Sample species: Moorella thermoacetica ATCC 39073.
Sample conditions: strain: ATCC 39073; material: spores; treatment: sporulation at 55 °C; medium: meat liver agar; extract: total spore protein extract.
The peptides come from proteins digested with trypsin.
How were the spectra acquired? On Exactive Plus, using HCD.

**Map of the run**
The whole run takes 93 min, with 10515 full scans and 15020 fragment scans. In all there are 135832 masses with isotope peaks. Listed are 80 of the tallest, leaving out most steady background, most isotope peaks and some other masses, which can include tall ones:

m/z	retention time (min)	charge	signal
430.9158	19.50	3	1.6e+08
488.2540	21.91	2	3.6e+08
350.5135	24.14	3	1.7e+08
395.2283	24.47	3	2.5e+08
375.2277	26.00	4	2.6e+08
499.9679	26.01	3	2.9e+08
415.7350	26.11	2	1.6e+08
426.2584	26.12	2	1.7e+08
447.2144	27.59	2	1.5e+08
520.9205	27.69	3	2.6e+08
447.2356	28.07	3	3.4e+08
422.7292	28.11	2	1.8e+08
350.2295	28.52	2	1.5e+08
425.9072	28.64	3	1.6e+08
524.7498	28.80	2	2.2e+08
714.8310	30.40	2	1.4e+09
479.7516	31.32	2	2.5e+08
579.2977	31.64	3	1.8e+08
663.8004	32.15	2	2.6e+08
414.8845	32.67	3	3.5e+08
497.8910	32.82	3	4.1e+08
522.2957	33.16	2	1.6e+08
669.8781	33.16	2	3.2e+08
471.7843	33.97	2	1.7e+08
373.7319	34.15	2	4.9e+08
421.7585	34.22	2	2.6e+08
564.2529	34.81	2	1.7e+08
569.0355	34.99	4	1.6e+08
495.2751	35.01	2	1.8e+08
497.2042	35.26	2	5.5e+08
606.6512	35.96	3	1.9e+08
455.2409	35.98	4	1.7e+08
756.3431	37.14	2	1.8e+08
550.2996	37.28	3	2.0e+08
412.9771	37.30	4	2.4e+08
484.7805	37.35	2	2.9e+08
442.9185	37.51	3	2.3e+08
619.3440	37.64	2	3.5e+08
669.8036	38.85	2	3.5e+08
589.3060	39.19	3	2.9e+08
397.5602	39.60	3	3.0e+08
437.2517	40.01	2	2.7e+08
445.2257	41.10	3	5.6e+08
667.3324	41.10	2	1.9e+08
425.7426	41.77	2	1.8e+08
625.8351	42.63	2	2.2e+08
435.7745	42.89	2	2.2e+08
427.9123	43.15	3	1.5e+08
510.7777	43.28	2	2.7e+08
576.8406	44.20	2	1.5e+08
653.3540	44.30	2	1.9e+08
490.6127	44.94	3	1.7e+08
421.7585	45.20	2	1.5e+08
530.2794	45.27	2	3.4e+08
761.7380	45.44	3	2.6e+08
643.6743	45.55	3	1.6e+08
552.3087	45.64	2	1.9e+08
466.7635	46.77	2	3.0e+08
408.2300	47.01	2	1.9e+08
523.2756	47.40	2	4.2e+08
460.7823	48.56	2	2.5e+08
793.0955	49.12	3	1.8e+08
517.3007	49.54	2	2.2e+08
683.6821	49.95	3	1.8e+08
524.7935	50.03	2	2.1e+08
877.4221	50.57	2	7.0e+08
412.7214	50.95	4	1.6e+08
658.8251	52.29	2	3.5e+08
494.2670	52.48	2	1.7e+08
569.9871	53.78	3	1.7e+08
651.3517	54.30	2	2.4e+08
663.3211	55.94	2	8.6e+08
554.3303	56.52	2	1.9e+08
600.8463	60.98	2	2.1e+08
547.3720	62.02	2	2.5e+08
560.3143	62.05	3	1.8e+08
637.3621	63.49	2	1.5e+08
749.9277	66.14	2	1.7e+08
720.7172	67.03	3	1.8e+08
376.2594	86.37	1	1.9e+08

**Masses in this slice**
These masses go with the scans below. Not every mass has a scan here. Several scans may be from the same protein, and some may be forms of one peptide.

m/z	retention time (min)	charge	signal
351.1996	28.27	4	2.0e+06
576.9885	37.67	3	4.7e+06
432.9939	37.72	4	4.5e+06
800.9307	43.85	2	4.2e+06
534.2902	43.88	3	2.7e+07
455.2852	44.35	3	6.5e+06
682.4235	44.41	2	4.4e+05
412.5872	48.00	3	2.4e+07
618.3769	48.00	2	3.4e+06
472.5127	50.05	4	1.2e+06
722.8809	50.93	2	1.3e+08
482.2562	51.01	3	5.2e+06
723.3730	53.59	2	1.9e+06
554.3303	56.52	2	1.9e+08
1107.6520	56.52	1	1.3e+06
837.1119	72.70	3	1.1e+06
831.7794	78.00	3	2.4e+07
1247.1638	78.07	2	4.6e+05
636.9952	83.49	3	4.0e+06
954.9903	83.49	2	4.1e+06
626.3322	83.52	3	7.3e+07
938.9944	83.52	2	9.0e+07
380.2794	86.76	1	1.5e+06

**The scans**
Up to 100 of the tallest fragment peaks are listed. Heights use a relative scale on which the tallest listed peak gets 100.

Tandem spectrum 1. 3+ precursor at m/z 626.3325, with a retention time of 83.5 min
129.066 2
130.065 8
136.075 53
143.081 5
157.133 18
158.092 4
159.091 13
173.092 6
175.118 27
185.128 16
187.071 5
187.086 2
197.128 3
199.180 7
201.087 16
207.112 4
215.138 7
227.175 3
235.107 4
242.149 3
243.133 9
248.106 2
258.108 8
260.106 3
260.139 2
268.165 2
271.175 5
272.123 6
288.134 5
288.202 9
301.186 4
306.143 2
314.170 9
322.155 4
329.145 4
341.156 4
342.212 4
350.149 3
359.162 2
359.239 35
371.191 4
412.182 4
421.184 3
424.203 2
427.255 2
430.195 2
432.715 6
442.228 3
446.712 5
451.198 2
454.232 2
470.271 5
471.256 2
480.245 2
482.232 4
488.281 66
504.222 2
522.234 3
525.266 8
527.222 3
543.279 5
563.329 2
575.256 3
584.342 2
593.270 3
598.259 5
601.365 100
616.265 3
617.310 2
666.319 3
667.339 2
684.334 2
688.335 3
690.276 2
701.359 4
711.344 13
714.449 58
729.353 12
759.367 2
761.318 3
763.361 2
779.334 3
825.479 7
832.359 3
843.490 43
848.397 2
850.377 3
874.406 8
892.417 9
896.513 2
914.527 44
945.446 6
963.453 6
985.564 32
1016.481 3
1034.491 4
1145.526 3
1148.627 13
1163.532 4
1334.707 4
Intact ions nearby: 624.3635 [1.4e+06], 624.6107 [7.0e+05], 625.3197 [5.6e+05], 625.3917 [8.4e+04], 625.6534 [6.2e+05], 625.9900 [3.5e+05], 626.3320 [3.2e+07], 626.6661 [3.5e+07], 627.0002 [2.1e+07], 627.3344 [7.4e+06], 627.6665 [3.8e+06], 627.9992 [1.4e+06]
Labelled peaks:
* 175.12 = y1 +R
* 288.20 = y2 +L
* 359.24 = y3 +A
* 488.28 = y4 +E
* 601.37 = y5 +I
* 301.19 = y5++
* 714.45 = y6 +I
* 843.49 = y7 +E
* 914.53 = y8 +A
* 985.56 = y9 +A
* 1148.63 = y10 +Y
* 1334.71 = y11 +W
* 185.13 = b2 +LA
* 242.15 = b3 +G
* 371.19 = b4 +E
* 442.23 = b5 +A
* 543.28 = b6 +T
* 729.35 = b7 +W
* 892.42 = b8 +Y
* 963.45 = b9 +A
* 1034.49 = b10 +A
* 1163.53 = b11 +E
* 158.09 = y1-NH3
* 271.18 = y2-NH3
* 342.21 = y3-NH3
* 470.27 = y4-H2O
* 471.26 = y4-NH3
* 584.34 = y5-NH3
* 825.48 = y7-H2O
* 896.51 = y8-H2O
* 525.27 = b6-H2O
* 711.34 = b7-H2O
* 874.41 = b8-H2O
* 945.45 = b9-H2O
* 1016.48 = b10-H2O
* 1145.53 = b11-H2O
* 157.13 = a2
* 701.36 = a7
* 129.07 = int AG
* 143.08 = int AA
* 173.09 = int AT
* 187.07 = int GE
* 199.18 = int II-CO
* 201.09 = int EA
* 207.11 = int YA-CO
* 215.14 = int EI-CO
* 227.18 = int II
* 235.11 = int YA
* 243.13 = int EI
* 258.11 = int AGE
* 260.14 = int TW-CO
* 272.12 = int AAE
* 288.13 = int TW
* 306.14 = int YAA
* 314.17 = int AEI
* 322.16 = int WY-CO
* 329.15 = int AGEA
* 350.15 = int WY
* 421.18 = int WYA
* 427.26 = int AEII
* 451.20 = int TWY
* 522.23 = int ATWY
* 136.08 = imm Y
* 159.09 = imm W
Top hit: LAGEATWYAAEIIEALR
Conf.: confident

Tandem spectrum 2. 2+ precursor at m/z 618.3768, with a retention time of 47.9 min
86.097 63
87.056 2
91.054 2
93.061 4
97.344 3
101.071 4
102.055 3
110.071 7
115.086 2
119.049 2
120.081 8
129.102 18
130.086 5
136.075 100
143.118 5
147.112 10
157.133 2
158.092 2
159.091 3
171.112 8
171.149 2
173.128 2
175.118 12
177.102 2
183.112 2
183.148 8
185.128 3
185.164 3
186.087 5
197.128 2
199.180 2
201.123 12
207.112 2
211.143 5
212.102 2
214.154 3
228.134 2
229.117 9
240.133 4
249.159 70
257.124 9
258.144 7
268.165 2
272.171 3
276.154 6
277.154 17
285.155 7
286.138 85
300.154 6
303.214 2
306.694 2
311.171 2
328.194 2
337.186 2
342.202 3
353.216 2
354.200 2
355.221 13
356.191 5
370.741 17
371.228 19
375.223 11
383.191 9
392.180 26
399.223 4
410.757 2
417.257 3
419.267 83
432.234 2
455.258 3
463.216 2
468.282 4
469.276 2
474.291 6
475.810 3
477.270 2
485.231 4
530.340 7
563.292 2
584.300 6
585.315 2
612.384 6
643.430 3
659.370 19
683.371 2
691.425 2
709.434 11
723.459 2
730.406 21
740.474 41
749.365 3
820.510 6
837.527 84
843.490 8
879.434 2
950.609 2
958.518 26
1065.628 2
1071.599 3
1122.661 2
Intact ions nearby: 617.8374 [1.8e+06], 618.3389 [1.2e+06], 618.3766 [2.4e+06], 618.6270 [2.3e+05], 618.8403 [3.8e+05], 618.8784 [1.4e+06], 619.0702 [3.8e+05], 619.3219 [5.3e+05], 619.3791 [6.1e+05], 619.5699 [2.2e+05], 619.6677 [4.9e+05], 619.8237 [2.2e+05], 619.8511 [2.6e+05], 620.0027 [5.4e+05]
Labelled peaks:
* 147.11 = y1 +K
* 303.21 = y2 +R
* 417.26 = y3 +N
* 530.34 = y4 +L
* 740.47 = y6 +PI
* 370.74 = y6++
* 837.53 = y7 +P
* 419.27 = y7++
* 950.61 = y8 +L
* 475.81 = y8++
* 1065.63 = y9 +D
* 1122.66 = y10 +G
* 171.11 = b2 +LG
* 286.14 = b3 +D
* 399.22 = b4 +L
* 129.10 = y1-H2O
* 130.09 = y1-NH3
* 410.76 = y7-NH3++
* 143.12 = a2
* 258.14 = a3
* 371.23 = a4
* 183.15 = int LP-CO
* 201.12 = int DL-CO
* 211.14 = int LP
* 228.13 = int LN
* 229.12 = int DL
* 383.19 = int GDLP
* 691.43 = int PPILNR
* 86.10 = imm L/I
* 87.06 = imm N
Top hit: LGDLPPILNRK
Conf.: confident
Another precursor seems to contribute: YLDLAGQVVEK (2+), giving y2 276.15, b2 277.15, y3 375.22, b3 392.18, y4 474.29, y6 659.37, y7 730.41, y8 843.49, y9 958.52, y10 1071.60

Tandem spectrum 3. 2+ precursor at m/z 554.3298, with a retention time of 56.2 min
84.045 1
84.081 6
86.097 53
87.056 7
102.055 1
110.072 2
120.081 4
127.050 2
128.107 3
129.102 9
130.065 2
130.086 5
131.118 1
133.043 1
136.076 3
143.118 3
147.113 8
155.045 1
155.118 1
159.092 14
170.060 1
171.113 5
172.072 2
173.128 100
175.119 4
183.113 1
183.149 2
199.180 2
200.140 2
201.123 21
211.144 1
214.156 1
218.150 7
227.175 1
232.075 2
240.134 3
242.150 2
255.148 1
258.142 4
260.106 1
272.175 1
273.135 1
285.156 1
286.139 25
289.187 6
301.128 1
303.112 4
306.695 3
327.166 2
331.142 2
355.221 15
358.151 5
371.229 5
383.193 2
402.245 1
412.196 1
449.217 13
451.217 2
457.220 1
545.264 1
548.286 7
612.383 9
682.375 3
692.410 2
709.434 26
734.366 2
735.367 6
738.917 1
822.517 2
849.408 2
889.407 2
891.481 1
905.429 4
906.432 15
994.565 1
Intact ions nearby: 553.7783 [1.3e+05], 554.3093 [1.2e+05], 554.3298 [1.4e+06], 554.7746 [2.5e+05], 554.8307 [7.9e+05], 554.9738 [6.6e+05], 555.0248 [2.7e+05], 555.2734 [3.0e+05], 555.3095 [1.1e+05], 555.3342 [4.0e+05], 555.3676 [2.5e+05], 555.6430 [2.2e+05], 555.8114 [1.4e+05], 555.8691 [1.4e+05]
Against scan 2, the neutral mass is about 128.09 Da lighter. Recurring here: scan 2's b2 and b3. Shifted by that mass, divided by the ion's charge: scan 2's y2 to 175.12 (y1 here), y4 to 402.25 (y3 here), y6 to 612.38 (y5 here), y6++ to 306.70 (y5++ here), y7 to 709.43 (y6 here).
Labelled peaks:
* 175.12 = y1 +R
* 402.25 = y3 +LN
* 612.38 = y5 +PI
* 306.70 = y5++
* 709.43 = y6 +P
* 355.22 = y6++
* 822.52 = y7 +L
* 994.57 = y9 +GD
* 171.11 = b2 +LG
* 286.14 = b3 +D
* 692.41 = y6-NH3
* 143.12 = a2
* 258.14 = a3
* 383.19 = int GDLP
* 86.10 = imm L/I
* 87.06 = imm N
Top hit: LGDLPPILNR
Conf.: confident

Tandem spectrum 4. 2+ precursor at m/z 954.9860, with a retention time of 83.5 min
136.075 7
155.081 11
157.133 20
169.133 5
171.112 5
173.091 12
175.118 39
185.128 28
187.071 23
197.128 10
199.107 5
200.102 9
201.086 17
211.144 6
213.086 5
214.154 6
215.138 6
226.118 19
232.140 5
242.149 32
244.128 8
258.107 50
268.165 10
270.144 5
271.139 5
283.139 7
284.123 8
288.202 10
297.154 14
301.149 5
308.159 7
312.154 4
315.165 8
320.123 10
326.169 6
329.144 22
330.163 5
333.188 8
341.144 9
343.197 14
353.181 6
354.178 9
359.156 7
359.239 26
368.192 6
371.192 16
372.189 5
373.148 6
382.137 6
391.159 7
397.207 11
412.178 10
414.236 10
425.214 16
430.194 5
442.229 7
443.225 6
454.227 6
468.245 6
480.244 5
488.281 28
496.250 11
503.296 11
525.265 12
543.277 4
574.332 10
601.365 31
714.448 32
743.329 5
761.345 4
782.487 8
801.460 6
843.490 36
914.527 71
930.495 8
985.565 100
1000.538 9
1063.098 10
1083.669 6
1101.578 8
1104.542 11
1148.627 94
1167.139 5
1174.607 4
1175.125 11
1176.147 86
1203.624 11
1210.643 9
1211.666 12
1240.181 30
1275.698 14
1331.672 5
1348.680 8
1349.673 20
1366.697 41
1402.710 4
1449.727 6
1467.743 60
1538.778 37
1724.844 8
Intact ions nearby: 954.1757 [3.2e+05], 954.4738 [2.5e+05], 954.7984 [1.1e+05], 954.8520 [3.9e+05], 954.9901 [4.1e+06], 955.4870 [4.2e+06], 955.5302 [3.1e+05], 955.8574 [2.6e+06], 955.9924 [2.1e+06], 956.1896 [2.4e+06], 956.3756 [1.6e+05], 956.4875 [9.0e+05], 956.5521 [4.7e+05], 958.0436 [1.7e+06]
Compared with scan 1, the neutral mass is about 31.98 Da heavier. Shared peaks include that scan's y3, y4, y5, y6, y7, y8, y9 and y10. Shifted by that mass: that scan's b7 to 761.35, y11 to 1366.70.
Labelled peaks:
* 175.12 = y1 +R
* 288.20 = y2 +L
* 359.24 = y3 +A
* 488.28 = y4 +E
* 601.37 = y5 +I
* 714.45 = y6 +I
* 843.49 = y7 +E
* 914.53 = y8 +A
* 985.57 = y9 +A
* 1148.63 = y10 +Y
* 1366.70 = y11 +W[+31.9898]
* 1467.74 = y12 +T
* 1538.78 = y13 +A
* 1724.84 = y15 +GE
* 185.13 = b2 +LA
* 242.15 = b3 +G
* 371.19 = b4 +E
* 442.23 = b5 +A
* 543.28 = b6 +T
* 761.35 = b7 +W[+31.9898]
* 1348.68 = y11-H2O
* 1349.67 = y11-NH3
* 1449.73 = y12-H2O
* 353.18 = b4-H2O
* 525.27 = b6-H2O
* 743.33 = b7-H2O
* 157.13 = a2
* 214.15 = a3
* 343.20 = a4
* 414.24 = a5
* 155.08 = int AT-H2O
* 173.09 = int AT
* 187.07 = int GE
* 201.09 = int EA
* 258.11 = int AGE
* 320.12 = int TW[+31.9898]
* 329.14 = int AGEA
* 359.16 = int GEAT
* 373.15 = int ATW[+31.9898]-H2O
* 382.14 = int W[+31.9898]Y
* 391.16 = int ATW[+31.9898]
* 136.08 = imm Y
Top hit: LAGEATW[+31.9898]YAAEIIEALR
Conf.: probable

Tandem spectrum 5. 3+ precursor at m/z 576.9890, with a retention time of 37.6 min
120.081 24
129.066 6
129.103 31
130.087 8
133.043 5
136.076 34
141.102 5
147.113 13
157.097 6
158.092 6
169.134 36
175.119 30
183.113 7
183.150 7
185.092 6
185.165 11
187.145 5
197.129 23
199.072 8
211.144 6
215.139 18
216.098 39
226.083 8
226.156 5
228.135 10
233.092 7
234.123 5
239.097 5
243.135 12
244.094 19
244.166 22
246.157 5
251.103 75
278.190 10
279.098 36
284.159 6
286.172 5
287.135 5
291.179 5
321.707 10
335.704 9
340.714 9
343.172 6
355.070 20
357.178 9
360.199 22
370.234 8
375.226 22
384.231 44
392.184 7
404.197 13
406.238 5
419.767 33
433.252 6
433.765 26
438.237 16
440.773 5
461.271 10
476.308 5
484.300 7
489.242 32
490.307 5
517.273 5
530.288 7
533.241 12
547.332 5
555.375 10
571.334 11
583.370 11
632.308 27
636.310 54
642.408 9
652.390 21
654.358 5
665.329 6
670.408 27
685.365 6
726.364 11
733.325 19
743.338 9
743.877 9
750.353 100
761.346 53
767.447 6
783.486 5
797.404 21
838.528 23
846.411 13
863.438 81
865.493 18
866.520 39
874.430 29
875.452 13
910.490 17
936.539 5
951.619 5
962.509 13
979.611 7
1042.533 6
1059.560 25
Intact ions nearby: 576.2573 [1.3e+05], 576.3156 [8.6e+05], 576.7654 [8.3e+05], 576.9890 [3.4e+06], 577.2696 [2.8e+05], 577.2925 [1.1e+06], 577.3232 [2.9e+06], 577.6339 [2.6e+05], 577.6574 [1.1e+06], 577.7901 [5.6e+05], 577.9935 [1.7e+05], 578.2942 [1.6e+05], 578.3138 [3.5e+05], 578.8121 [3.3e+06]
Labelled peaks:
* 175.12 = y1 +R
* 246.16 = y2 +A
* 360.20 = y3 +N
* 489.24 = y4 +E
* 636.31 = y5 +F
* 750.35 = y6 +N
* 863.44 = y7 +L
* 962.51 = y8 +V
* 1059.56 = y9 +P
* 530.29 = y9++
* 484.30 = b4
* 583.37 = b5 +V
* 335.70 = b6++ +S
* 767.45 = b7 +P
* 384.23 = b7++
* 866.52 = b8 +V
* 433.77 = b8++
* 979.61 = b9 +L
* 490.31 = b9++
* 547.33 = b10++ +N
* 158.09 = y1-NH3
* 343.17 = y3-NH3
* 733.33 = y6-NH3
* 846.41 = y7-NH3
* 1042.53 = y9-NH3
* 652.39 = b6-H2O
* 375.23 = b7-H2O++
* 555.38 = a5
* 838.53 = a8
* 157.10 = int SP-CO
* 169.13 = int PV-CO
* 185.09 = int SP
* 197.13 = int PV
* 216.10 = int EN-CO
* 226.08 = int EN-H2O
* 228.14 = int QV
* 244.09 = int EN
* 284.16 = int VSP
* 120.08 = imm F
Top hit: KRAQVSPVLNFENAR
Conf.: confident

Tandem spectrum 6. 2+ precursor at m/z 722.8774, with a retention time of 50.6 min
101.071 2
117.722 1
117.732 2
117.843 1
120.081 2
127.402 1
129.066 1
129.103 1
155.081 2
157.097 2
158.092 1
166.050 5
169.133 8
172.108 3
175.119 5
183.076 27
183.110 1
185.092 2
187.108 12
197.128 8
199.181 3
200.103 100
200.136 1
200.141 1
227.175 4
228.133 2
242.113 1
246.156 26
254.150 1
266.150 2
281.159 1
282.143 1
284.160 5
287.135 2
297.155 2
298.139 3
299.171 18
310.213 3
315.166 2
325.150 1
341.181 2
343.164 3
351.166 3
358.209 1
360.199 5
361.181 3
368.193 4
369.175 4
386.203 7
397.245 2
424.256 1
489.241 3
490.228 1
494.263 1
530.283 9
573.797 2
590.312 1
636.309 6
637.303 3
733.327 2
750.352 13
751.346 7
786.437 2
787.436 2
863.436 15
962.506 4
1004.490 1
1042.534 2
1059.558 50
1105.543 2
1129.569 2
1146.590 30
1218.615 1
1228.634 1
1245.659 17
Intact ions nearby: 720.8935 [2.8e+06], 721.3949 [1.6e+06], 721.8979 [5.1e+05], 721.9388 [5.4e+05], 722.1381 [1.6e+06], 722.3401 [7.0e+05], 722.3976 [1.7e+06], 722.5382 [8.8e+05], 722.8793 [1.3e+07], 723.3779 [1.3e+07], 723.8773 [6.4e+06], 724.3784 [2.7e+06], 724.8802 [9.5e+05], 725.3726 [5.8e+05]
Against scan 5, the neutral mass is about 284.20 Da lighter. Recurring here: that scan's y3, y4, y5, y6, y7, y8, y9 and y9++. Shifted by that mass: that scan's b5 to 299.17 (b3 here).
Labelled peaks:
* 175.12 = y1 +R
* 246.16 = y2 +A
* 360.20 = y3 +N
* 489.24 = y4 +E
* 636.31 = y5 +F
* 750.35 = y6 +N
* 863.44 = y7 +L
* 962.51 = y8 +V
* 1059.56 = y9 +P
* 530.28 = y9++
* 1146.59 = y10 +S
* 573.80 = y10++
* 1245.66 = y11 +V
* 200.10 = b2 +AQ
* 299.17 = b3 +V
* 386.20 = b4 +S
* 158.09 = y1-NH3
* 733.33 = y6-NH3
* 1042.53 = y9-NH3
* 1129.57 = y10-NH3
* 1228.63 = y11-NH3
* 183.08 = b2-NH3
* 281.16 = b3-H2O
* 282.14 = b3-NH3
* 368.19 = b4-H2O
* 369.18 = b4-NH3
* 172.11 = a2
* 358.21 = a4
* 157.10 = int SP-CO
* 169.13 = int PV-CO
* 185.09 = int SP
* 187.11 = int VS
* 197.13 = int PV
* 200.14 = int QV-CO
* 228.13 = int QV
* 266.15 = int VSP-H2O
* 284.16 = int VSP
* 297.16 = int QVS-H2O
* 310.21 = int PVL
* 315.17 = int QVS
* 397.25 = int SPVL
* 424.26 = int PVLN
* 101.07 = imm Q
* 120.08 = imm F
Top hit: AQVSPVLNFENAR
Conf.: confident

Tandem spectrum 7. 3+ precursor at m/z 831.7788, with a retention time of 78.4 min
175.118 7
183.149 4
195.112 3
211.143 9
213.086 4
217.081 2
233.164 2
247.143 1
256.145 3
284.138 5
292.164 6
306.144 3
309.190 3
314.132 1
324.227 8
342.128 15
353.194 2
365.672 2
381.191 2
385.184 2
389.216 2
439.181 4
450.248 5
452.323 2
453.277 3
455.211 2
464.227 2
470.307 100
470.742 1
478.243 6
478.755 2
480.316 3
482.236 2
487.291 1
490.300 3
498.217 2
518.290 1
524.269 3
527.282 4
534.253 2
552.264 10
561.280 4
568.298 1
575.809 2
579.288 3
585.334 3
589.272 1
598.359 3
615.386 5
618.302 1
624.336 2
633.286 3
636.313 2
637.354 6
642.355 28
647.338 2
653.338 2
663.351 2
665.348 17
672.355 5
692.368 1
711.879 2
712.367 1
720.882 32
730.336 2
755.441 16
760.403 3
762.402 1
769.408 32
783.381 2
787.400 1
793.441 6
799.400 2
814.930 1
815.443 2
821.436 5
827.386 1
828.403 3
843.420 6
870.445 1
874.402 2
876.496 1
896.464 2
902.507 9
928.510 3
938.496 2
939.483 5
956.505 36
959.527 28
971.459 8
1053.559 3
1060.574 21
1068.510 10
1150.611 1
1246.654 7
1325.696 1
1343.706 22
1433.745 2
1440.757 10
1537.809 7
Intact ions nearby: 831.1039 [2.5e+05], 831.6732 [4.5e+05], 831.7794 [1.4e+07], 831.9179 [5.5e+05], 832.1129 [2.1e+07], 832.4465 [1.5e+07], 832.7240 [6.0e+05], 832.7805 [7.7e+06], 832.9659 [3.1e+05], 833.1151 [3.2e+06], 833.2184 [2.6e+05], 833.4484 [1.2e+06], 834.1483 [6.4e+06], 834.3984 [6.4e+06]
Labelled peaks:
* 175.12 = y1 +R
* 470.31 = y4 +PVV
* 585.33 = y5 +D
* 642.36 = y6 +G
* 755.44 = y7 +I
* 902.51 = y8 +F
* 959.53 = y9 +G
* 1060.57 = y10 +T
* 1246.65 = y11 +W
* 1343.71 = y12 +P
* 672.36 = y12++
* 1440.76 = y13 +P
* 720.88 = y13++
* 1537.81 = y14 +P
* 769.41 = y14++
* 292.16 = b2 +YK
* 389.22 = b3 +P
* 195.11 = b3++
* 633.29 = b5 +DE
* 730.34 = b6 +P
* 365.67 = b6++
* 843.42 = b7 +L
* 956.51 = b8 +L
* 478.76 = b8++
* 1053.56 = b9 +P
* 527.28 = b9++
* 1150.61 = b10 +P
* 575.81 = b10++
* 624.34 = b11++ +P
* 1433.75 = b12 +W
* 453.28 = y4-NH3
* 1325.70 = y12-H2O
* 663.35 = y12-H2O++
* 711.88 = y13-H2O++
* 712.37 = y13-NH3++
* 760.40 = y14-H2O++
* 938.50 = b8-H2O
* 939.48 = b8-NH3
* 787.40 = b14-H2O++
* 928.51 = a8
* 183.15 = int PL-CO
* 211.14 = int PL
* 213.09 = int PD
* 256.15 = int PW-CO
* 284.14 = int PW
* 306.14 = int TGF
* 324.23 = int PLL
* 342.13 = int PDE
* 381.19 = int PPW
* 385.18 = int PWT
* 439.18 = int PDEP
* 455.21 = int DEPL
* 478.24 = int PPPW
* 482.24 = int PPWT
* 552.26 = int PDEPL
* 579.29 = int PPPWT
* 589.27 = int PWTGF
* 615.39 = int PLLPPP
* 636.31 = int PPPWTG
* 665.35 = int PDEPLL
Top hit: YKPDEPLLPPPWTGFIGDPVVR
Conf.: confident

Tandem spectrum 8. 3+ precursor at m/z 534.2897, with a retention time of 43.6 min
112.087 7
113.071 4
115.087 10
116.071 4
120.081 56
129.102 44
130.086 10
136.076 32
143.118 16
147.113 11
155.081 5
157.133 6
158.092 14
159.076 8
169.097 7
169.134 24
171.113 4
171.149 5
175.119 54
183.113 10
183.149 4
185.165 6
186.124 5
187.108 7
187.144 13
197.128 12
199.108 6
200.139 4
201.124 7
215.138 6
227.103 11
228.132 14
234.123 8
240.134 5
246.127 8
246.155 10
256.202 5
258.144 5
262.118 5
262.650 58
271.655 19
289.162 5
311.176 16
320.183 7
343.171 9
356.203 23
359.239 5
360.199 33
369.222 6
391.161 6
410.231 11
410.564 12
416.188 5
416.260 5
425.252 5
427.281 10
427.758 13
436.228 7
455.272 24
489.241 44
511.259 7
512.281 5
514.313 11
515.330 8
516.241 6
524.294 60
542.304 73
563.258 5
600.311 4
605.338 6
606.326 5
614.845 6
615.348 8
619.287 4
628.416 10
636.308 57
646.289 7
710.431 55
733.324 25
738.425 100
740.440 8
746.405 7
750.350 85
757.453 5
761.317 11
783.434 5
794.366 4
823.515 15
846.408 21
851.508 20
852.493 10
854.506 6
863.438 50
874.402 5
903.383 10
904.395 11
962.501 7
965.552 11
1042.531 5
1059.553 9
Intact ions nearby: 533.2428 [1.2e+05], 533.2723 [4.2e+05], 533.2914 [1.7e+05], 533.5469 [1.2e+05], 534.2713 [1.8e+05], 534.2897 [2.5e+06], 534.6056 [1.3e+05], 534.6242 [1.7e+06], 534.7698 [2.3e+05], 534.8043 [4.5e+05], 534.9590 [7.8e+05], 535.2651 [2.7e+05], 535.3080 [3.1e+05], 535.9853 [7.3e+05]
Compared with scan 5, the neutral mass is about 128.10 Da lighter. The peaks in common include scan 5's y2, y3, y4, y5, y6, y7, y8 and y9. Shifted by that mass, divided by the ion's charge: scan 5's b4 to 356.20 (b3 here), b5 to 455.27 (b4 here), b6++ to 271.66 (b5++ here), b7++ to 320.18 (b6++ here), b8 to 738.43 (b7 here).
Labelled peaks:
* 175.12 = y1 +R
* 246.16 = y2 +A
* 360.20 = y3 +N
* 489.24 = y4 +E
* 636.31 = y5 +F
* 750.35 = y6 +N
* 863.44 = y7 +L
* 962.50 = y8 +V
* 1059.55 = y9 +P
* 356.20 = b3 +RAQ
* 455.27 = b4 +V
* 542.30 = b5 +S
* 271.66 = b5++
* 320.18 = b6++ +P
* 738.43 = b7 +V
* 851.51 = b8 +L
* 965.55 = b9 +N
* 158.09 = y1-NH3
* 343.17 = y3-NH3
* 619.29 = y5-NH3
* 733.32 = y6-NH3
* 846.41 = y7-NH3
* 1042.53 = y9-NH3
* 524.29 = b5-H2O
* 262.65 = b5-H2O++
* 311.18 = b6-H2O++
* 710.43 = a7
* 823.52 = a8
* 169.10 = int VS-H2O
* 169.13 = int PV-CO
* 187.11 = int VS
* 197.13 = int PV
* 200.14 = int QV-CO
* 228.13 = int QV
* 234.12 = int NF-CO
* 262.12 = int NF
* 391.16 = int NFE
* 112.09 = imm R-NH3
* 120.08 = imm F
Top hit: RAQVSPVLNFENAR
Conf.: confident
Another precursor seems to contribute: VDPEIVAAVR (2+), giving y4 416.26, y5 515.33, y6 628.42, y7 757.45, y8 854.51

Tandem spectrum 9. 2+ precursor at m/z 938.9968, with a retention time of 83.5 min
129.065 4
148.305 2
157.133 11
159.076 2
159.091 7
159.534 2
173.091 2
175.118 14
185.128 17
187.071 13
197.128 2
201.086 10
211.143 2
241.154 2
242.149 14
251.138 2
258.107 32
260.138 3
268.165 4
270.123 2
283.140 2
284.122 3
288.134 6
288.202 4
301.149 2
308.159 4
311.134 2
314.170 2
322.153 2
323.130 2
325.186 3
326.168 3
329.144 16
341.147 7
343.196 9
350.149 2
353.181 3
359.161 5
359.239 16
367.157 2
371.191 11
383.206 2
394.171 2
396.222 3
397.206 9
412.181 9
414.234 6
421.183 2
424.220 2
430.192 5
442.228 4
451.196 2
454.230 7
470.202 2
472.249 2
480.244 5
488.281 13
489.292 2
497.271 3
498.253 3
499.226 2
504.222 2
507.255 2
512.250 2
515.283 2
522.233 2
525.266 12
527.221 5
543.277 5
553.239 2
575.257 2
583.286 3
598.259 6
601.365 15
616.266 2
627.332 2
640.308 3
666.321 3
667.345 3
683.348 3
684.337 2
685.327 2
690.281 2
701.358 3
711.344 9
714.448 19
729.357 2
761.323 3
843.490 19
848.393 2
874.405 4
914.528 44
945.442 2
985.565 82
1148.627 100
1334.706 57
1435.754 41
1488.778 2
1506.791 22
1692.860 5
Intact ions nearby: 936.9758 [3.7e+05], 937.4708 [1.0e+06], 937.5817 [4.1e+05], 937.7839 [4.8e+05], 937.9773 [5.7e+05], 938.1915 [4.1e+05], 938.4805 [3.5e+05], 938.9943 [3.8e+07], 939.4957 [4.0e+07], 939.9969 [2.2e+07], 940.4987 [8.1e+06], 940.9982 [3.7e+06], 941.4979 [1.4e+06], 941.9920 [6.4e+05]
Same neutral mass as scan 1, in a different charge state and at about the same time. The peaks in common include scan 1's y4, y5, y6, y7, y8, y9, y10 and y11.
Labelled peaks:
* 175.12 = y1 +R
* 288.20 = y2 +L
* 359.24 = y3 +A
* 488.28 = y4 +E
* 601.37 = y5 +I
* 714.45 = y6 +I
* 843.49 = y7 +E
* 914.53 = y8 +A
* 985.57 = y9 +A
* 1148.63 = y10 +Y
* 1334.71 = y11 +W
* 1435.75 = y12 +T
* 1506.79 = y13 +A
* 1692.86 = y15 +GE
* 185.13 = b2 +LA
* 242.15 = b3 +G
* 371.19 = b4 +E
* 442.23 = b5 +A
* 543.28 = b6 +T
* 729.36 = b7 +W
* 1488.78 = y13-H2O
* 353.18 = b4-H2O
* 424.22 = b5-H2O
* 525.27 = b6-H2O
* 711.34 = b7-H2O
* 874.41 = b8-H2O
* 945.44 = b9-H2O
* 157.13 = a2
* 343.20 = a4
* 414.23 = a5
* 515.28 = a6
* 701.36 = a7
* 129.07 = int AG
* 159.08 = int GE-CO
* 173.09 = int AT
* 187.07 = int GE
* 201.09 = int EA
* 258.11 = int AGE
* 260.14 = int TW-CO
* 270.12 = int TW-H2O
* 288.13 = int TW
* 314.17 = int AEI
* 322.15 = int WY-CO
* 329.14 = int AGEA
* 350.15 = int WY
* 421.18 = int WYA
* 451.20 = int TWY
* 522.23 = int ATWY
* 159.09 = imm W
Top hit: LAGEATWYAAEIIEALR
Conf.: confident

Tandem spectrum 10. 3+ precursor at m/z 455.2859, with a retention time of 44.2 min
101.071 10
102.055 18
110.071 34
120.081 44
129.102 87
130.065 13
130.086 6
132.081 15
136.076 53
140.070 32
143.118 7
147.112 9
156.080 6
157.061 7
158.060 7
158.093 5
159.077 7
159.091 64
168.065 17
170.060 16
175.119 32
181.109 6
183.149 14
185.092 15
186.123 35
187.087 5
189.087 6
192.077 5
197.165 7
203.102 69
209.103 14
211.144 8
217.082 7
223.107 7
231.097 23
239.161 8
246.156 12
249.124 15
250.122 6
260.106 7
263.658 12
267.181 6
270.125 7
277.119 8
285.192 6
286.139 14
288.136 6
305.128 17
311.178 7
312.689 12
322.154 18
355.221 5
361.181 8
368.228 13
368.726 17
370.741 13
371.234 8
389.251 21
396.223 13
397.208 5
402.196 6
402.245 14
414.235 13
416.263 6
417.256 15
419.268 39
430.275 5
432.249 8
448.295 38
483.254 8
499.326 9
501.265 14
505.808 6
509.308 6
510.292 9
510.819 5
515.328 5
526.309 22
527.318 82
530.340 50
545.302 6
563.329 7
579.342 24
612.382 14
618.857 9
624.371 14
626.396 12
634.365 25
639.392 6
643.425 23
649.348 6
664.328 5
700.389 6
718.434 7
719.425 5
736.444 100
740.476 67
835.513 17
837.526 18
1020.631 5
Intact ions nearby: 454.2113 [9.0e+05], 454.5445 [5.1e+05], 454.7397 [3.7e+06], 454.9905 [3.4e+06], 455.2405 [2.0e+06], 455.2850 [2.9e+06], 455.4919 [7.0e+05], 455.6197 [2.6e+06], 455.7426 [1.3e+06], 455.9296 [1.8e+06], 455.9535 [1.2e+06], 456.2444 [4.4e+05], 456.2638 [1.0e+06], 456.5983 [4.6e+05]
Against scan 2, this peptide measures about 128.10 Da heavier. The peaks in common include scan 2's y1, y3, y4, y6, y6++, y7 and y7++. Moved by the same mass: scan 2's b3 to 414.24 (b4 here), b4 to 527.32 (b5 here).
Labelled peaks:
* 147.11 = y1 +K
* 417.26 = y3 +NR
* 530.34 = y4 +L
* 643.43 = y5 +I
* 740.48 = y6 +P
* 370.74 = y6++
* 837.53 = y7 +P
* 419.27 = y7++
* 414.24 = b4
* 527.32 = b5 +L
* 624.37 = b6 +P
* 312.69 = b6++
* 129.10 = y1-H2O
* 130.09 = y1-NH3
* 626.40 = y5-NH3
* 396.22 = b4-H2O
* 397.21 = b4-NH3
* 509.31 = b5-H2O
* 510.29 = b5-NH3
* 499.33 = a5
* 286.14 = int LGD
Top hit: KLGDLPPILNRK
Conf.: confident

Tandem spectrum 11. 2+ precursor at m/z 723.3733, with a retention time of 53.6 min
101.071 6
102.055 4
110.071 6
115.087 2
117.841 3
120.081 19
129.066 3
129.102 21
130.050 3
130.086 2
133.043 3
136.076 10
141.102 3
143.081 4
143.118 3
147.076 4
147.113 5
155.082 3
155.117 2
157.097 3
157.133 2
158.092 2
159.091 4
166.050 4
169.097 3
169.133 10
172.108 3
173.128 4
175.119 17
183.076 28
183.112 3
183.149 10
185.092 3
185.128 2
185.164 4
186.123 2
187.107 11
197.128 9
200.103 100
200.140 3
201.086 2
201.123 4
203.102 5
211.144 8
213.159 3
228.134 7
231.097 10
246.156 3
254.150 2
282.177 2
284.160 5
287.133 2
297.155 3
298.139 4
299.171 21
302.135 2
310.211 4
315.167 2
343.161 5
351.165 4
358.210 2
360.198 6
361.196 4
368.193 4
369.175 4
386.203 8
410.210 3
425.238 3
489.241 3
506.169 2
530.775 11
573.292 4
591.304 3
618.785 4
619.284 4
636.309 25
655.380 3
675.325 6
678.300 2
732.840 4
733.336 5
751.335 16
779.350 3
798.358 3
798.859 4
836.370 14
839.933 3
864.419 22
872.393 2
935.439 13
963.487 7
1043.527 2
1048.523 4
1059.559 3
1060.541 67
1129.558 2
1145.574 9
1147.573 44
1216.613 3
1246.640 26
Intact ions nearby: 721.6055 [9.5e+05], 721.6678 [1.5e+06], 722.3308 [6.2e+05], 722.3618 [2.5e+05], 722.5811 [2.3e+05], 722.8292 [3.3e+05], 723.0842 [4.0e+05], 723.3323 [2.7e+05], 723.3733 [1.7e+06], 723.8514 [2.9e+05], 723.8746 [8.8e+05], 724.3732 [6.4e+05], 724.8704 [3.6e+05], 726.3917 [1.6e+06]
Relative to scan 6, this peptide measures about 0.99 Da heavier. Shared peaks include scan 6's b2, b3, b4, y1, y2, y3, y4 and y5. Shifted by that mass, divided by the ion's charge: scan 6's y6 to 751.34, y7 to 864.42, y8 to 963.49, y9 to 1060.54, y9++ to 530.78.
Labelled peaks:
* 175.12 = y1 +R
* 246.16 = y2 +A
* 360.20 = y3 +N
* 489.24 = y4 +E
* 636.31 = y5 +F
* 751.34 = y6 +N[+0.9840]
* 864.42 = y7 +L
* 963.49 = y8 +V
* 1060.54 = y9 +P
* 530.78 = y9++
* 1147.57 = y10 +S
* 1246.64 = y11 +V
* 200.10 = b2 +AQ
* 299.17 = b3 +V
* 386.20 = b4 +S
* 158.09 = y1-NH3
* 619.28 = y5-NH3
* 1129.56 = y10-H2O
* 183.08 = b2-NH3
* 368.19 = b4-H2O
* 369.18 = b4-NH3
* 172.11 = a2
* 358.21 = a4
* 157.10 = int SP-CO
* 169.10 = int VS-H2O
* 169.13 = int PV-CO
* 185.09 = int SP
* 185.16 = int VL-CO
* 187.11 = int VS
* 197.13 = int PV
* 200.14 = int QV-CO
* 213.16 = int VL
* 228.13 = int QV
* 284.16 = int VSP
* 297.16 = int QVS-H2O
* 310.21 = int PVL
* 315.17 = int QVS
* 425.24 = int PVLN[+0.9840]
* 101.07 = imm Q
* 102.06 = imm E
* 120.08 = imm F
Top hit: AQVSPVLN[+0.9840]FENAR
Conf.: confident

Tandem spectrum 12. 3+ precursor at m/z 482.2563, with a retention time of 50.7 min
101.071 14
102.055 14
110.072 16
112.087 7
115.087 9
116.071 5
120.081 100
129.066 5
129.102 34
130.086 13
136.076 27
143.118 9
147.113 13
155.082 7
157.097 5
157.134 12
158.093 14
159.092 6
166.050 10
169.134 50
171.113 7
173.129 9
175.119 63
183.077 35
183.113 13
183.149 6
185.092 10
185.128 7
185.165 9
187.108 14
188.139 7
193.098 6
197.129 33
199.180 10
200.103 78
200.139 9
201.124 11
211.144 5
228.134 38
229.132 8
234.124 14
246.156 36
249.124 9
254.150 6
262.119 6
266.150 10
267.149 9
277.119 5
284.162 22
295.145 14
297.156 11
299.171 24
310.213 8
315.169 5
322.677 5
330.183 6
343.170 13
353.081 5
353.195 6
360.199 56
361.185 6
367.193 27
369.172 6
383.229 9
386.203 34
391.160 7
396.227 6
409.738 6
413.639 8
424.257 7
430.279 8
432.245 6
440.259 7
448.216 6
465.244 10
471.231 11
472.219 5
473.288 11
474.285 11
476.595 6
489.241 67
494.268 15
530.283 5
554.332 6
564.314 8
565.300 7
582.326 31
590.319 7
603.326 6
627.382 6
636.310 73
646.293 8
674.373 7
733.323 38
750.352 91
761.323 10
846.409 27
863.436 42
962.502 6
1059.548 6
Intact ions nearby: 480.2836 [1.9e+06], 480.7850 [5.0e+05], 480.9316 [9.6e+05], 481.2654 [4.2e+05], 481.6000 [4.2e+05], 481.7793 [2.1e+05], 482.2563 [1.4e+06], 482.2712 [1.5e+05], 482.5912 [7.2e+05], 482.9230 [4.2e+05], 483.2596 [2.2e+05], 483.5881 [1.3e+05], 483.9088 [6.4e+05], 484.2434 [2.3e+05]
The same neutral mass as scan 6, in a different charge state and at about the same time. Recurring here: that scan's y3, y4, y5, y6, y7, y8, y9 and y9++.
Labelled peaks:
* 175.12 = y1 +R
* 246.16 = y2 +A
* 360.20 = y3 +N
* 489.24 = y4 +E
* 636.31 = y5 +F
* 750.35 = y6 +N
* 863.44 = y7 +L
* 962.50 = y8 +V
* 1059.55 = y9 +P
* 530.28 = y9++
* 200.10 = b2 +AQ
* 299.17 = b3 +V
* 386.20 = b4 +S
* 582.33 = b6 +PV
* 158.09 = y1-NH3
* 229.13 = y2-NH3
* 343.17 = y3-NH3
* 471.23 = y4-H2O
* 472.22 = y4-NH3
* 733.32 = y6-NH3
* 846.41 = y7-NH3
* 183.08 = b2-NH3
* 369.17 = b4-NH3
* 465.24 = b5-H2O
* 564.31 = b6-H2O
* 565.30 = b6-NH3
* 554.33 = a6
* 157.10 = int SP-CO
* 169.13 = int PV-CO
* 185.09 = int SP
* 187.11 = int VS
* 197.13 = int PV
* 200.14 = int QV-CO
* 228.13 = int QV
* 234.12 = int NF-CO
* 249.12 = int FE-CO
* 262.12 = int NF
* 266.15 = int VSP-H2O
* 277.12 = int FE
* 284.16 = int VSP
* 297.16 = int QVS-H2O
* 310.21 = int PVL
* 315.17 = int QVS
* 383.23 = int VSPV
* 391.16 = int NFE
* 424.26 = int PVLN
* 101.07 = imm Q
* 102.06 = imm E
* 112.09 = imm R-NH3
* 120.08 = imm F
Top hit: AQVSPVLNFENAR
Conf.: confident

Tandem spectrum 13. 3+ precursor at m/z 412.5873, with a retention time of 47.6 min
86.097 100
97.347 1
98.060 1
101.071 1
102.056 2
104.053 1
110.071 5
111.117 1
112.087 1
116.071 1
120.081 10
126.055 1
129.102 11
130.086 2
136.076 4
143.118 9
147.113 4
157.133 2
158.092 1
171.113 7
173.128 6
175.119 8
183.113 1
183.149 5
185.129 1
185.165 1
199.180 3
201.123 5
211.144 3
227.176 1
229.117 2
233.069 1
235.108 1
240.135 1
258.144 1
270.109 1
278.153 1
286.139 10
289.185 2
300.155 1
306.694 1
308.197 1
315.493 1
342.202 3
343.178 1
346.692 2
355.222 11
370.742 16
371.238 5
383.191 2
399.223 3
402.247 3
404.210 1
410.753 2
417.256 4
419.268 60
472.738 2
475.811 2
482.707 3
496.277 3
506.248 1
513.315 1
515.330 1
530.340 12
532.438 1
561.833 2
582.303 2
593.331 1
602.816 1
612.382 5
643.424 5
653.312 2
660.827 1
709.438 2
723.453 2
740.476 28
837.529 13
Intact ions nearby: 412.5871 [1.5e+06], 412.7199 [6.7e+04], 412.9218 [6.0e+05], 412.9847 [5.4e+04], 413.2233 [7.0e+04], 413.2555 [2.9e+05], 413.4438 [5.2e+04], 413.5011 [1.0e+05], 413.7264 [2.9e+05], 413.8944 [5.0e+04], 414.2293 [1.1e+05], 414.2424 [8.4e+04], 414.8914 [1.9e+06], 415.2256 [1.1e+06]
Same neutral mass as scan 2, in a different charge state and at about the same time. The peaks in common include that scan's y1, y3, y4, y6, y6++, y7, y7++ and y8++.
Labelled peaks:
* 147.11 = y1 +K
* 417.26 = y3 +NR
* 530.34 = y4 +L
* 643.42 = y5 +I
* 740.48 = y6 +P
* 370.74 = y6++
* 837.53 = y7 +P
* 419.27 = y7++
* 475.81 = y8++ +L
* 561.83 = y10++ +GD
* 171.11 = b2 +LG
* 286.14 = b3 +D
* 399.22 = b4 +L
* 496.28 = b5 +P
* 593.33 = b6 +P
* 129.10 = y1-H2O
* 130.09 = y1-NH3
* 513.32 = y4-NH3
* 723.45 = y6-NH3
* 410.75 = y7-NH3++
* 143.12 = a2
* 258.14 = a3
* 183.15 = int LP-CO
* 199.18 = int IL-CO
* 201.12 = int DL-CO
* 211.14 = int LP
* 227.18 = int IL
* 229.12 = int DL
* 308.20 = int LPP
* 383.19 = int GDLP
* 86.10 = imm L/I
* 112.09 = imm R-NH3
Top hit: LGDLPPILNRK
Conf.: confident

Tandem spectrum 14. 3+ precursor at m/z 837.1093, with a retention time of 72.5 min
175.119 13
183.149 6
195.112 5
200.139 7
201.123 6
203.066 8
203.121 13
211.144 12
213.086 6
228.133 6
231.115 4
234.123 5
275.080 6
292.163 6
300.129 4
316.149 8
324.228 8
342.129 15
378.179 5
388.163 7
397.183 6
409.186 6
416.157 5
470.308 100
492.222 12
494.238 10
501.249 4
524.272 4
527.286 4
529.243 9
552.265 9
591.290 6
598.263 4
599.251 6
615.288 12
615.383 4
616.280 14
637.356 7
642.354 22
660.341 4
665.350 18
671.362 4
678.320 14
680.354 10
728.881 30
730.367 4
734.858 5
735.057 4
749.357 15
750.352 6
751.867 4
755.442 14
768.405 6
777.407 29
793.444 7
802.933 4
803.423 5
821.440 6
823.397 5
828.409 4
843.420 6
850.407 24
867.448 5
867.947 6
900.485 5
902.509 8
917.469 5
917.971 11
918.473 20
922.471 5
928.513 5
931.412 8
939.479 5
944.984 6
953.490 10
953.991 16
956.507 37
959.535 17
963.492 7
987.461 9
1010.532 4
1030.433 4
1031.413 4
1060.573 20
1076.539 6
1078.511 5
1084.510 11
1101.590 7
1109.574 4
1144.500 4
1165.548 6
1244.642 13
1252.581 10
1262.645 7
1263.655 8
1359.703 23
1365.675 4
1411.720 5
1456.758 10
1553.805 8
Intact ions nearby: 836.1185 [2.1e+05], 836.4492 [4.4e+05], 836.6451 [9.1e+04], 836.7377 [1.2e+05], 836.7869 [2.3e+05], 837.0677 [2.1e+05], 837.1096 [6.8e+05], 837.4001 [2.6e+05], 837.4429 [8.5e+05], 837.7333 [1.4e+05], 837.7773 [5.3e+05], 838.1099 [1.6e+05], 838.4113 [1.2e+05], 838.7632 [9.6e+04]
Relative to scan 7, this peptide measures about 15.99 Da heavier. The peaks in common include scan 7's b9++, y1, y4, y6, y7, y8, y9 and y10. Shifted by that mass, divided by the ion's charge: that scan's y11 to 1262.65, y12 to 1359.70, y12++ to 680.35, y13 to 1456.76, y13++ to 728.88.
Labelled peaks:
* 175.12 = y1 +R
* 470.31 = y4 +PVV
* 642.35 = y6 +GD
* 755.44 = y7 +I
* 902.51 = y8 +F
* 959.54 = y9 +G
* 1060.57 = y10 +T
* 1262.65 = y11 +W[+15.9949]
* 1359.70 = y12 +P
* 680.35 = y12++
* 1456.76 = y13 +P
* 728.88 = y13++
* 1553.81 = y14 +P
* 777.41 = y14++
* 1109.57 = y20++
* 292.16 = b2 +YK
* 195.11 = b3++ +P
* 843.42 = b7
* 956.51 = b8 +L
* 527.29 = b9++ +P
* 1244.64 = y11-H2O
* 768.41 = y14-H2O++
* 939.48 = b8-NH3
* 953.99 = b17-H2O++
* 928.51 = a8
* 183.15 = int PL-CO
* 211.14 = int PL
* 213.09 = int PD
* 324.23 = int PLL
* 342.13 = int PDE
* 494.24 = int PPPW[+15.9949]
* 552.27 = int PDEPL
* 615.38 = int PLLPPP
* 665.35 = int PDEPLL
* 1263.66 = y11 iso1
Top hit: YKPDEPLLPPPW[+15.9949]TGFIGDPVVR
Conf.: likely

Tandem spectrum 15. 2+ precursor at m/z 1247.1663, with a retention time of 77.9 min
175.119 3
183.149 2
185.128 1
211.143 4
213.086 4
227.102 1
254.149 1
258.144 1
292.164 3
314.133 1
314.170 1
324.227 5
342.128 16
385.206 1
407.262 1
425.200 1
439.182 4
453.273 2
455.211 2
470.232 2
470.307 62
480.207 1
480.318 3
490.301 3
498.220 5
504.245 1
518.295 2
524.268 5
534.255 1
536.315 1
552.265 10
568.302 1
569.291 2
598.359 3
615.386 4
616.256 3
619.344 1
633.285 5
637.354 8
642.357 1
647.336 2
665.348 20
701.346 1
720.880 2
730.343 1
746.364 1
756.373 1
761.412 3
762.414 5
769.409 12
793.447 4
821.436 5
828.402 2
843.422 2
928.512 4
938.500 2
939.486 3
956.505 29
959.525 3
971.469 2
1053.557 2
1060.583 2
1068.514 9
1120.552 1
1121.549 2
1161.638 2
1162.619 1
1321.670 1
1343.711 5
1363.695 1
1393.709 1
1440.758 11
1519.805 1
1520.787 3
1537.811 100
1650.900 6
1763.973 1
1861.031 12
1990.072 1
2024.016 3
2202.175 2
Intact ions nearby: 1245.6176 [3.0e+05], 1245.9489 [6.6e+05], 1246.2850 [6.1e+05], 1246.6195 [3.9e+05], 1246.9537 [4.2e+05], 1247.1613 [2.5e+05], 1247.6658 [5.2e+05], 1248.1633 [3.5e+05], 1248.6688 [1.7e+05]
Same neutral mass as scan 7, at another charge and at about the same time. The peaks in common include scan 7's y6, y9, y10, y12, y13, y13++, y14 and y14++.
Labelled peaks:
* 175.12 = y1 +R
* 470.31 = y4 +PVV
* 642.36 = y6 +GD
* 959.53 = y9 +GFI
* 1060.58 = y10 +T
* 1343.71 = y12 +PW
* 1440.76 = y13 +P
* 720.88 = y13++
* 1537.81 = y14 +P
* 769.41 = y14++
* 1650.90 = y15 +L
* 1763.97 = y16 +L
* 1861.03 = y17 +P
* 1990.07 = y18 +E
* 292.16 = b2 +YK
* 504.25 = b4 +PD
* 633.29 = b5 +E
* 730.34 = b6 +P
* 843.42 = b7 +L
* 956.51 = b8 +L
* 1053.56 = b9 +P
* 2024.02 = b18
* 568.30 = y5-NH3
* 1519.81 = y14-H2O
* 1520.79 = y14-NH3
* 616.26 = b5-NH3
* 938.50 = b8-H2O
* 939.49 = b8-NH3
* 928.51 = a8
* 183.15 = int PL-CO
* 211.14 = int PL
* 213.09 = int PD
* 227.10 = int EP
* 324.23 = int PLL
* 342.13 = int PDE
* 439.18 = int PDEP
* 455.21 = int DEPL
* 552.27 = int PDEPL
* 615.39 = int PLLPPP
* 665.35 = int PDEPLL
Top hit: YKPDEPLLPPPWTGFIGDPVVR
Conf.: confident
Another precursor seems to contribute: ALEALEEIKYPASWADAVDEAAATVTEEPEFIQK (3+), giving b2 185.13, b3 314.17, b4 385.21, b7 756.37, y6 761.41, y9 1120.55

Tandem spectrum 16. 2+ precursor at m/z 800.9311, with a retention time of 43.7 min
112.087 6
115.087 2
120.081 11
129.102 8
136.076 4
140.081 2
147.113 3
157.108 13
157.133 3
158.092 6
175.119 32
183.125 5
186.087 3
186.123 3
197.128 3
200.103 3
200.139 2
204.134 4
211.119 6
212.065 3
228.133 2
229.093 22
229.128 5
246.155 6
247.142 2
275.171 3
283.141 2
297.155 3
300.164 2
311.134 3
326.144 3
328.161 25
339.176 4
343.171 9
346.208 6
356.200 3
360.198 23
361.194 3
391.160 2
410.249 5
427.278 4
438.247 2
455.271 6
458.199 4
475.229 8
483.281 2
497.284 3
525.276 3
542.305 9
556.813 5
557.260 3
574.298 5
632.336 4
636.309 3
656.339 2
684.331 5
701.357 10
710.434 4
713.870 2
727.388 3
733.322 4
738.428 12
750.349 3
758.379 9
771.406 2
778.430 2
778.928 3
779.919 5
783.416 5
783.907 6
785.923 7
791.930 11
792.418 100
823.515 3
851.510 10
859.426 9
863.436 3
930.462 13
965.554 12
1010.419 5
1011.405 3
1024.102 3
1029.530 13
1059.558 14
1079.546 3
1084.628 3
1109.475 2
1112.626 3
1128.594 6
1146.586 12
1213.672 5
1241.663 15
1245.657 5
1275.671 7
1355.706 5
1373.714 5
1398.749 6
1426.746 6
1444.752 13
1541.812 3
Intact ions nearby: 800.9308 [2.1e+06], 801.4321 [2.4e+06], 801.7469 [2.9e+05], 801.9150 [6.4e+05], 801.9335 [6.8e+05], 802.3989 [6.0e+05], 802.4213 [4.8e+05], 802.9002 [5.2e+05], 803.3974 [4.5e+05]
The same neutral mass as scan 8, at another charge and at about the same time. The peaks in common include that scan's b9, y1, y2, y3, y5, y6, y7 and y9.
Labelled peaks:
* 175.12 = y1 +R
* 246.16 = y2 +A
* 360.20 = y3 +N
* 636.31 = y5 +FE
* 750.35 = y6 +N
* 863.44 = y7 +L
* 1059.56 = y9 +PV
* 1146.59 = y10 +S
* 1245.66 = y11 +V
* 1373.71 = y12 +Q
* 1444.75 = y13 +A
* 356.20 = b3 +RAQ
* 455.27 = b4 +V
* 542.31 = b5 +S
* 738.43 = b7 +PV
* 851.51 = b8 +L
* 965.55 = b9 +N
* 483.28 = b9++
* 1112.63 = b10 +F
* 556.81 = b10++
* 1241.66 = b11 +E
* 1355.71 = b12 +N
* 1426.75 = b13 +A
* 713.87 = b13++
* 157.11 = y1-H2O
* 158.09 = y1-NH3
* 229.13 = y2-NH3
* 343.17 = y3-NH3
* 733.32 = y6-NH3
* 211.12 = b2-NH3
* 339.18 = b3-NH3
* 438.25 = b4-NH3
* 525.28 = b5-NH3
* 427.28 = a4
* 710.43 = a7
* 823.52 = a8
* 1084.63 = a10
* 1213.67 = a11
* 1398.75 = a13
* 791.93 = parent-H2O++
* 792.42 = parent-NH3++
* 186.09 = int NA
* 197.13 = int PV
* 200.10 = int AQ
* 200.14 = int QV-CO
* 228.13 = int QV
* 391.16 = int NFE
* 112.09 = imm R-NH3
* 120.08 = imm F
Top hit: RAQVSPVLNFENAR
Conf.: confident

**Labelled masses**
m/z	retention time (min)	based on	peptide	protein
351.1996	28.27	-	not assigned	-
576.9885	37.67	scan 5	KRAQVSPVLNFENAR	Carbon monoxide dehydrogenase/acetyl-CoA synthase subunit alpha (P27988)
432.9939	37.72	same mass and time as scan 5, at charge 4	KRAQVSPVLNFENAR	Carbon monoxide dehydrogenase/acetyl-CoA synthase subunit alpha (P27988)
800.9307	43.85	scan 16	RAQVSPVLNFENAR	Carbon monoxide dehydrogenase/acetyl-CoA synthase subunit alpha (P27988)
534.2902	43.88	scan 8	RAQVSPVLNFENAR	Carbon monoxide dehydrogenase/acetyl-CoA synthase subunit alpha (P27988)
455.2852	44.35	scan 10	KLGDLPPILNRK	Carbon monoxide dehydrogenase/acetyl-CoA synthase subunit alpha (P27988)
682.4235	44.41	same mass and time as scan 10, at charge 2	KLGDLPPILNRK	Carbon monoxide dehydrogenase/acetyl-CoA synthase subunit alpha (P27988)
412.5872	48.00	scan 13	LGDLPPILNRK	Carbon monoxide dehydrogenase/acetyl-CoA synthase subunit alpha (P27988)
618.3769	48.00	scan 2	LGDLPPILNRK	Carbon monoxide dehydrogenase/acetyl-CoA synthase subunit alpha (P27988)
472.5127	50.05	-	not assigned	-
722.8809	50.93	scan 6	AQVSPVLNFENAR	Carbon monoxide dehydrogenase/acetyl-CoA synthase subunit alpha (P27988)
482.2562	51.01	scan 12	AQVSPVLNFENAR	Carbon monoxide dehydrogenase/acetyl-CoA synthase subunit alpha (P27988)
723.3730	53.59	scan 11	AQVSPVLN[+0.9840]FENAR	Carbon monoxide dehydrogenase/acetyl-CoA synthase subunit alpha (P27988)
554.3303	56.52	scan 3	LGDLPPILNR	Carbon monoxide dehydrogenase/acetyl-CoA synthase subunit alpha (P27988)
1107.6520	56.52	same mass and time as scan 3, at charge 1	LGDLPPILNR	Carbon monoxide dehydrogenase/acetyl-CoA synthase subunit alpha (P27988)
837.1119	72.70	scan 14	YKPDEPLLPPPW[+15.9949]TGFIGDPVVR (uncertain)	Carbon monoxide dehydrogenase/acetyl-CoA synthase subunit alpha (P27988), if the peptide is right
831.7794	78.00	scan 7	YKPDEPLLPPPWTGFIGDPVVR	Carbon monoxide dehydrogenase/acetyl-CoA synthase subunit alpha (P27988)
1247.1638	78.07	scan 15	YKPDEPLLPPPWTGFIGDPVVR	Carbon monoxide dehydrogenase/acetyl-CoA synthase subunit alpha (P27988)
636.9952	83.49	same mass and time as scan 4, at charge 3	LAGEATW[+31.9898]YAAEIIEALR	Carbon monoxide dehydrogenase/acetyl-CoA synthase subunit alpha (P27988)
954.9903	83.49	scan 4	LAGEATW[+31.9898]YAAEIIEALR	Carbon monoxide dehydrogenase/acetyl-CoA synthase subunit alpha (P27988)
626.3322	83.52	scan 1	LAGEATWYAAEIIEALR	Carbon monoxide dehydrogenase/acetyl-CoA synthase subunit alpha (P27988)
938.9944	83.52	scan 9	LAGEATWYAAEIIEALR	Carbon monoxide dehydrogenase/acetyl-CoA synthase subunit alpha (P27988)
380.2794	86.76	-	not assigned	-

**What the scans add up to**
- Scans 1, 2, 3, 4, 5, 6, 7, 8, 9, 10, 11, 12, 13, 15 and 16: 8 peptides of Carbon monoxide dehydrogenase/acetyl-CoA synthase subunit alpha (P27988). These scans cover residues 75-117 and 121-142 of its 729 residues. Scan 14 may belong here too.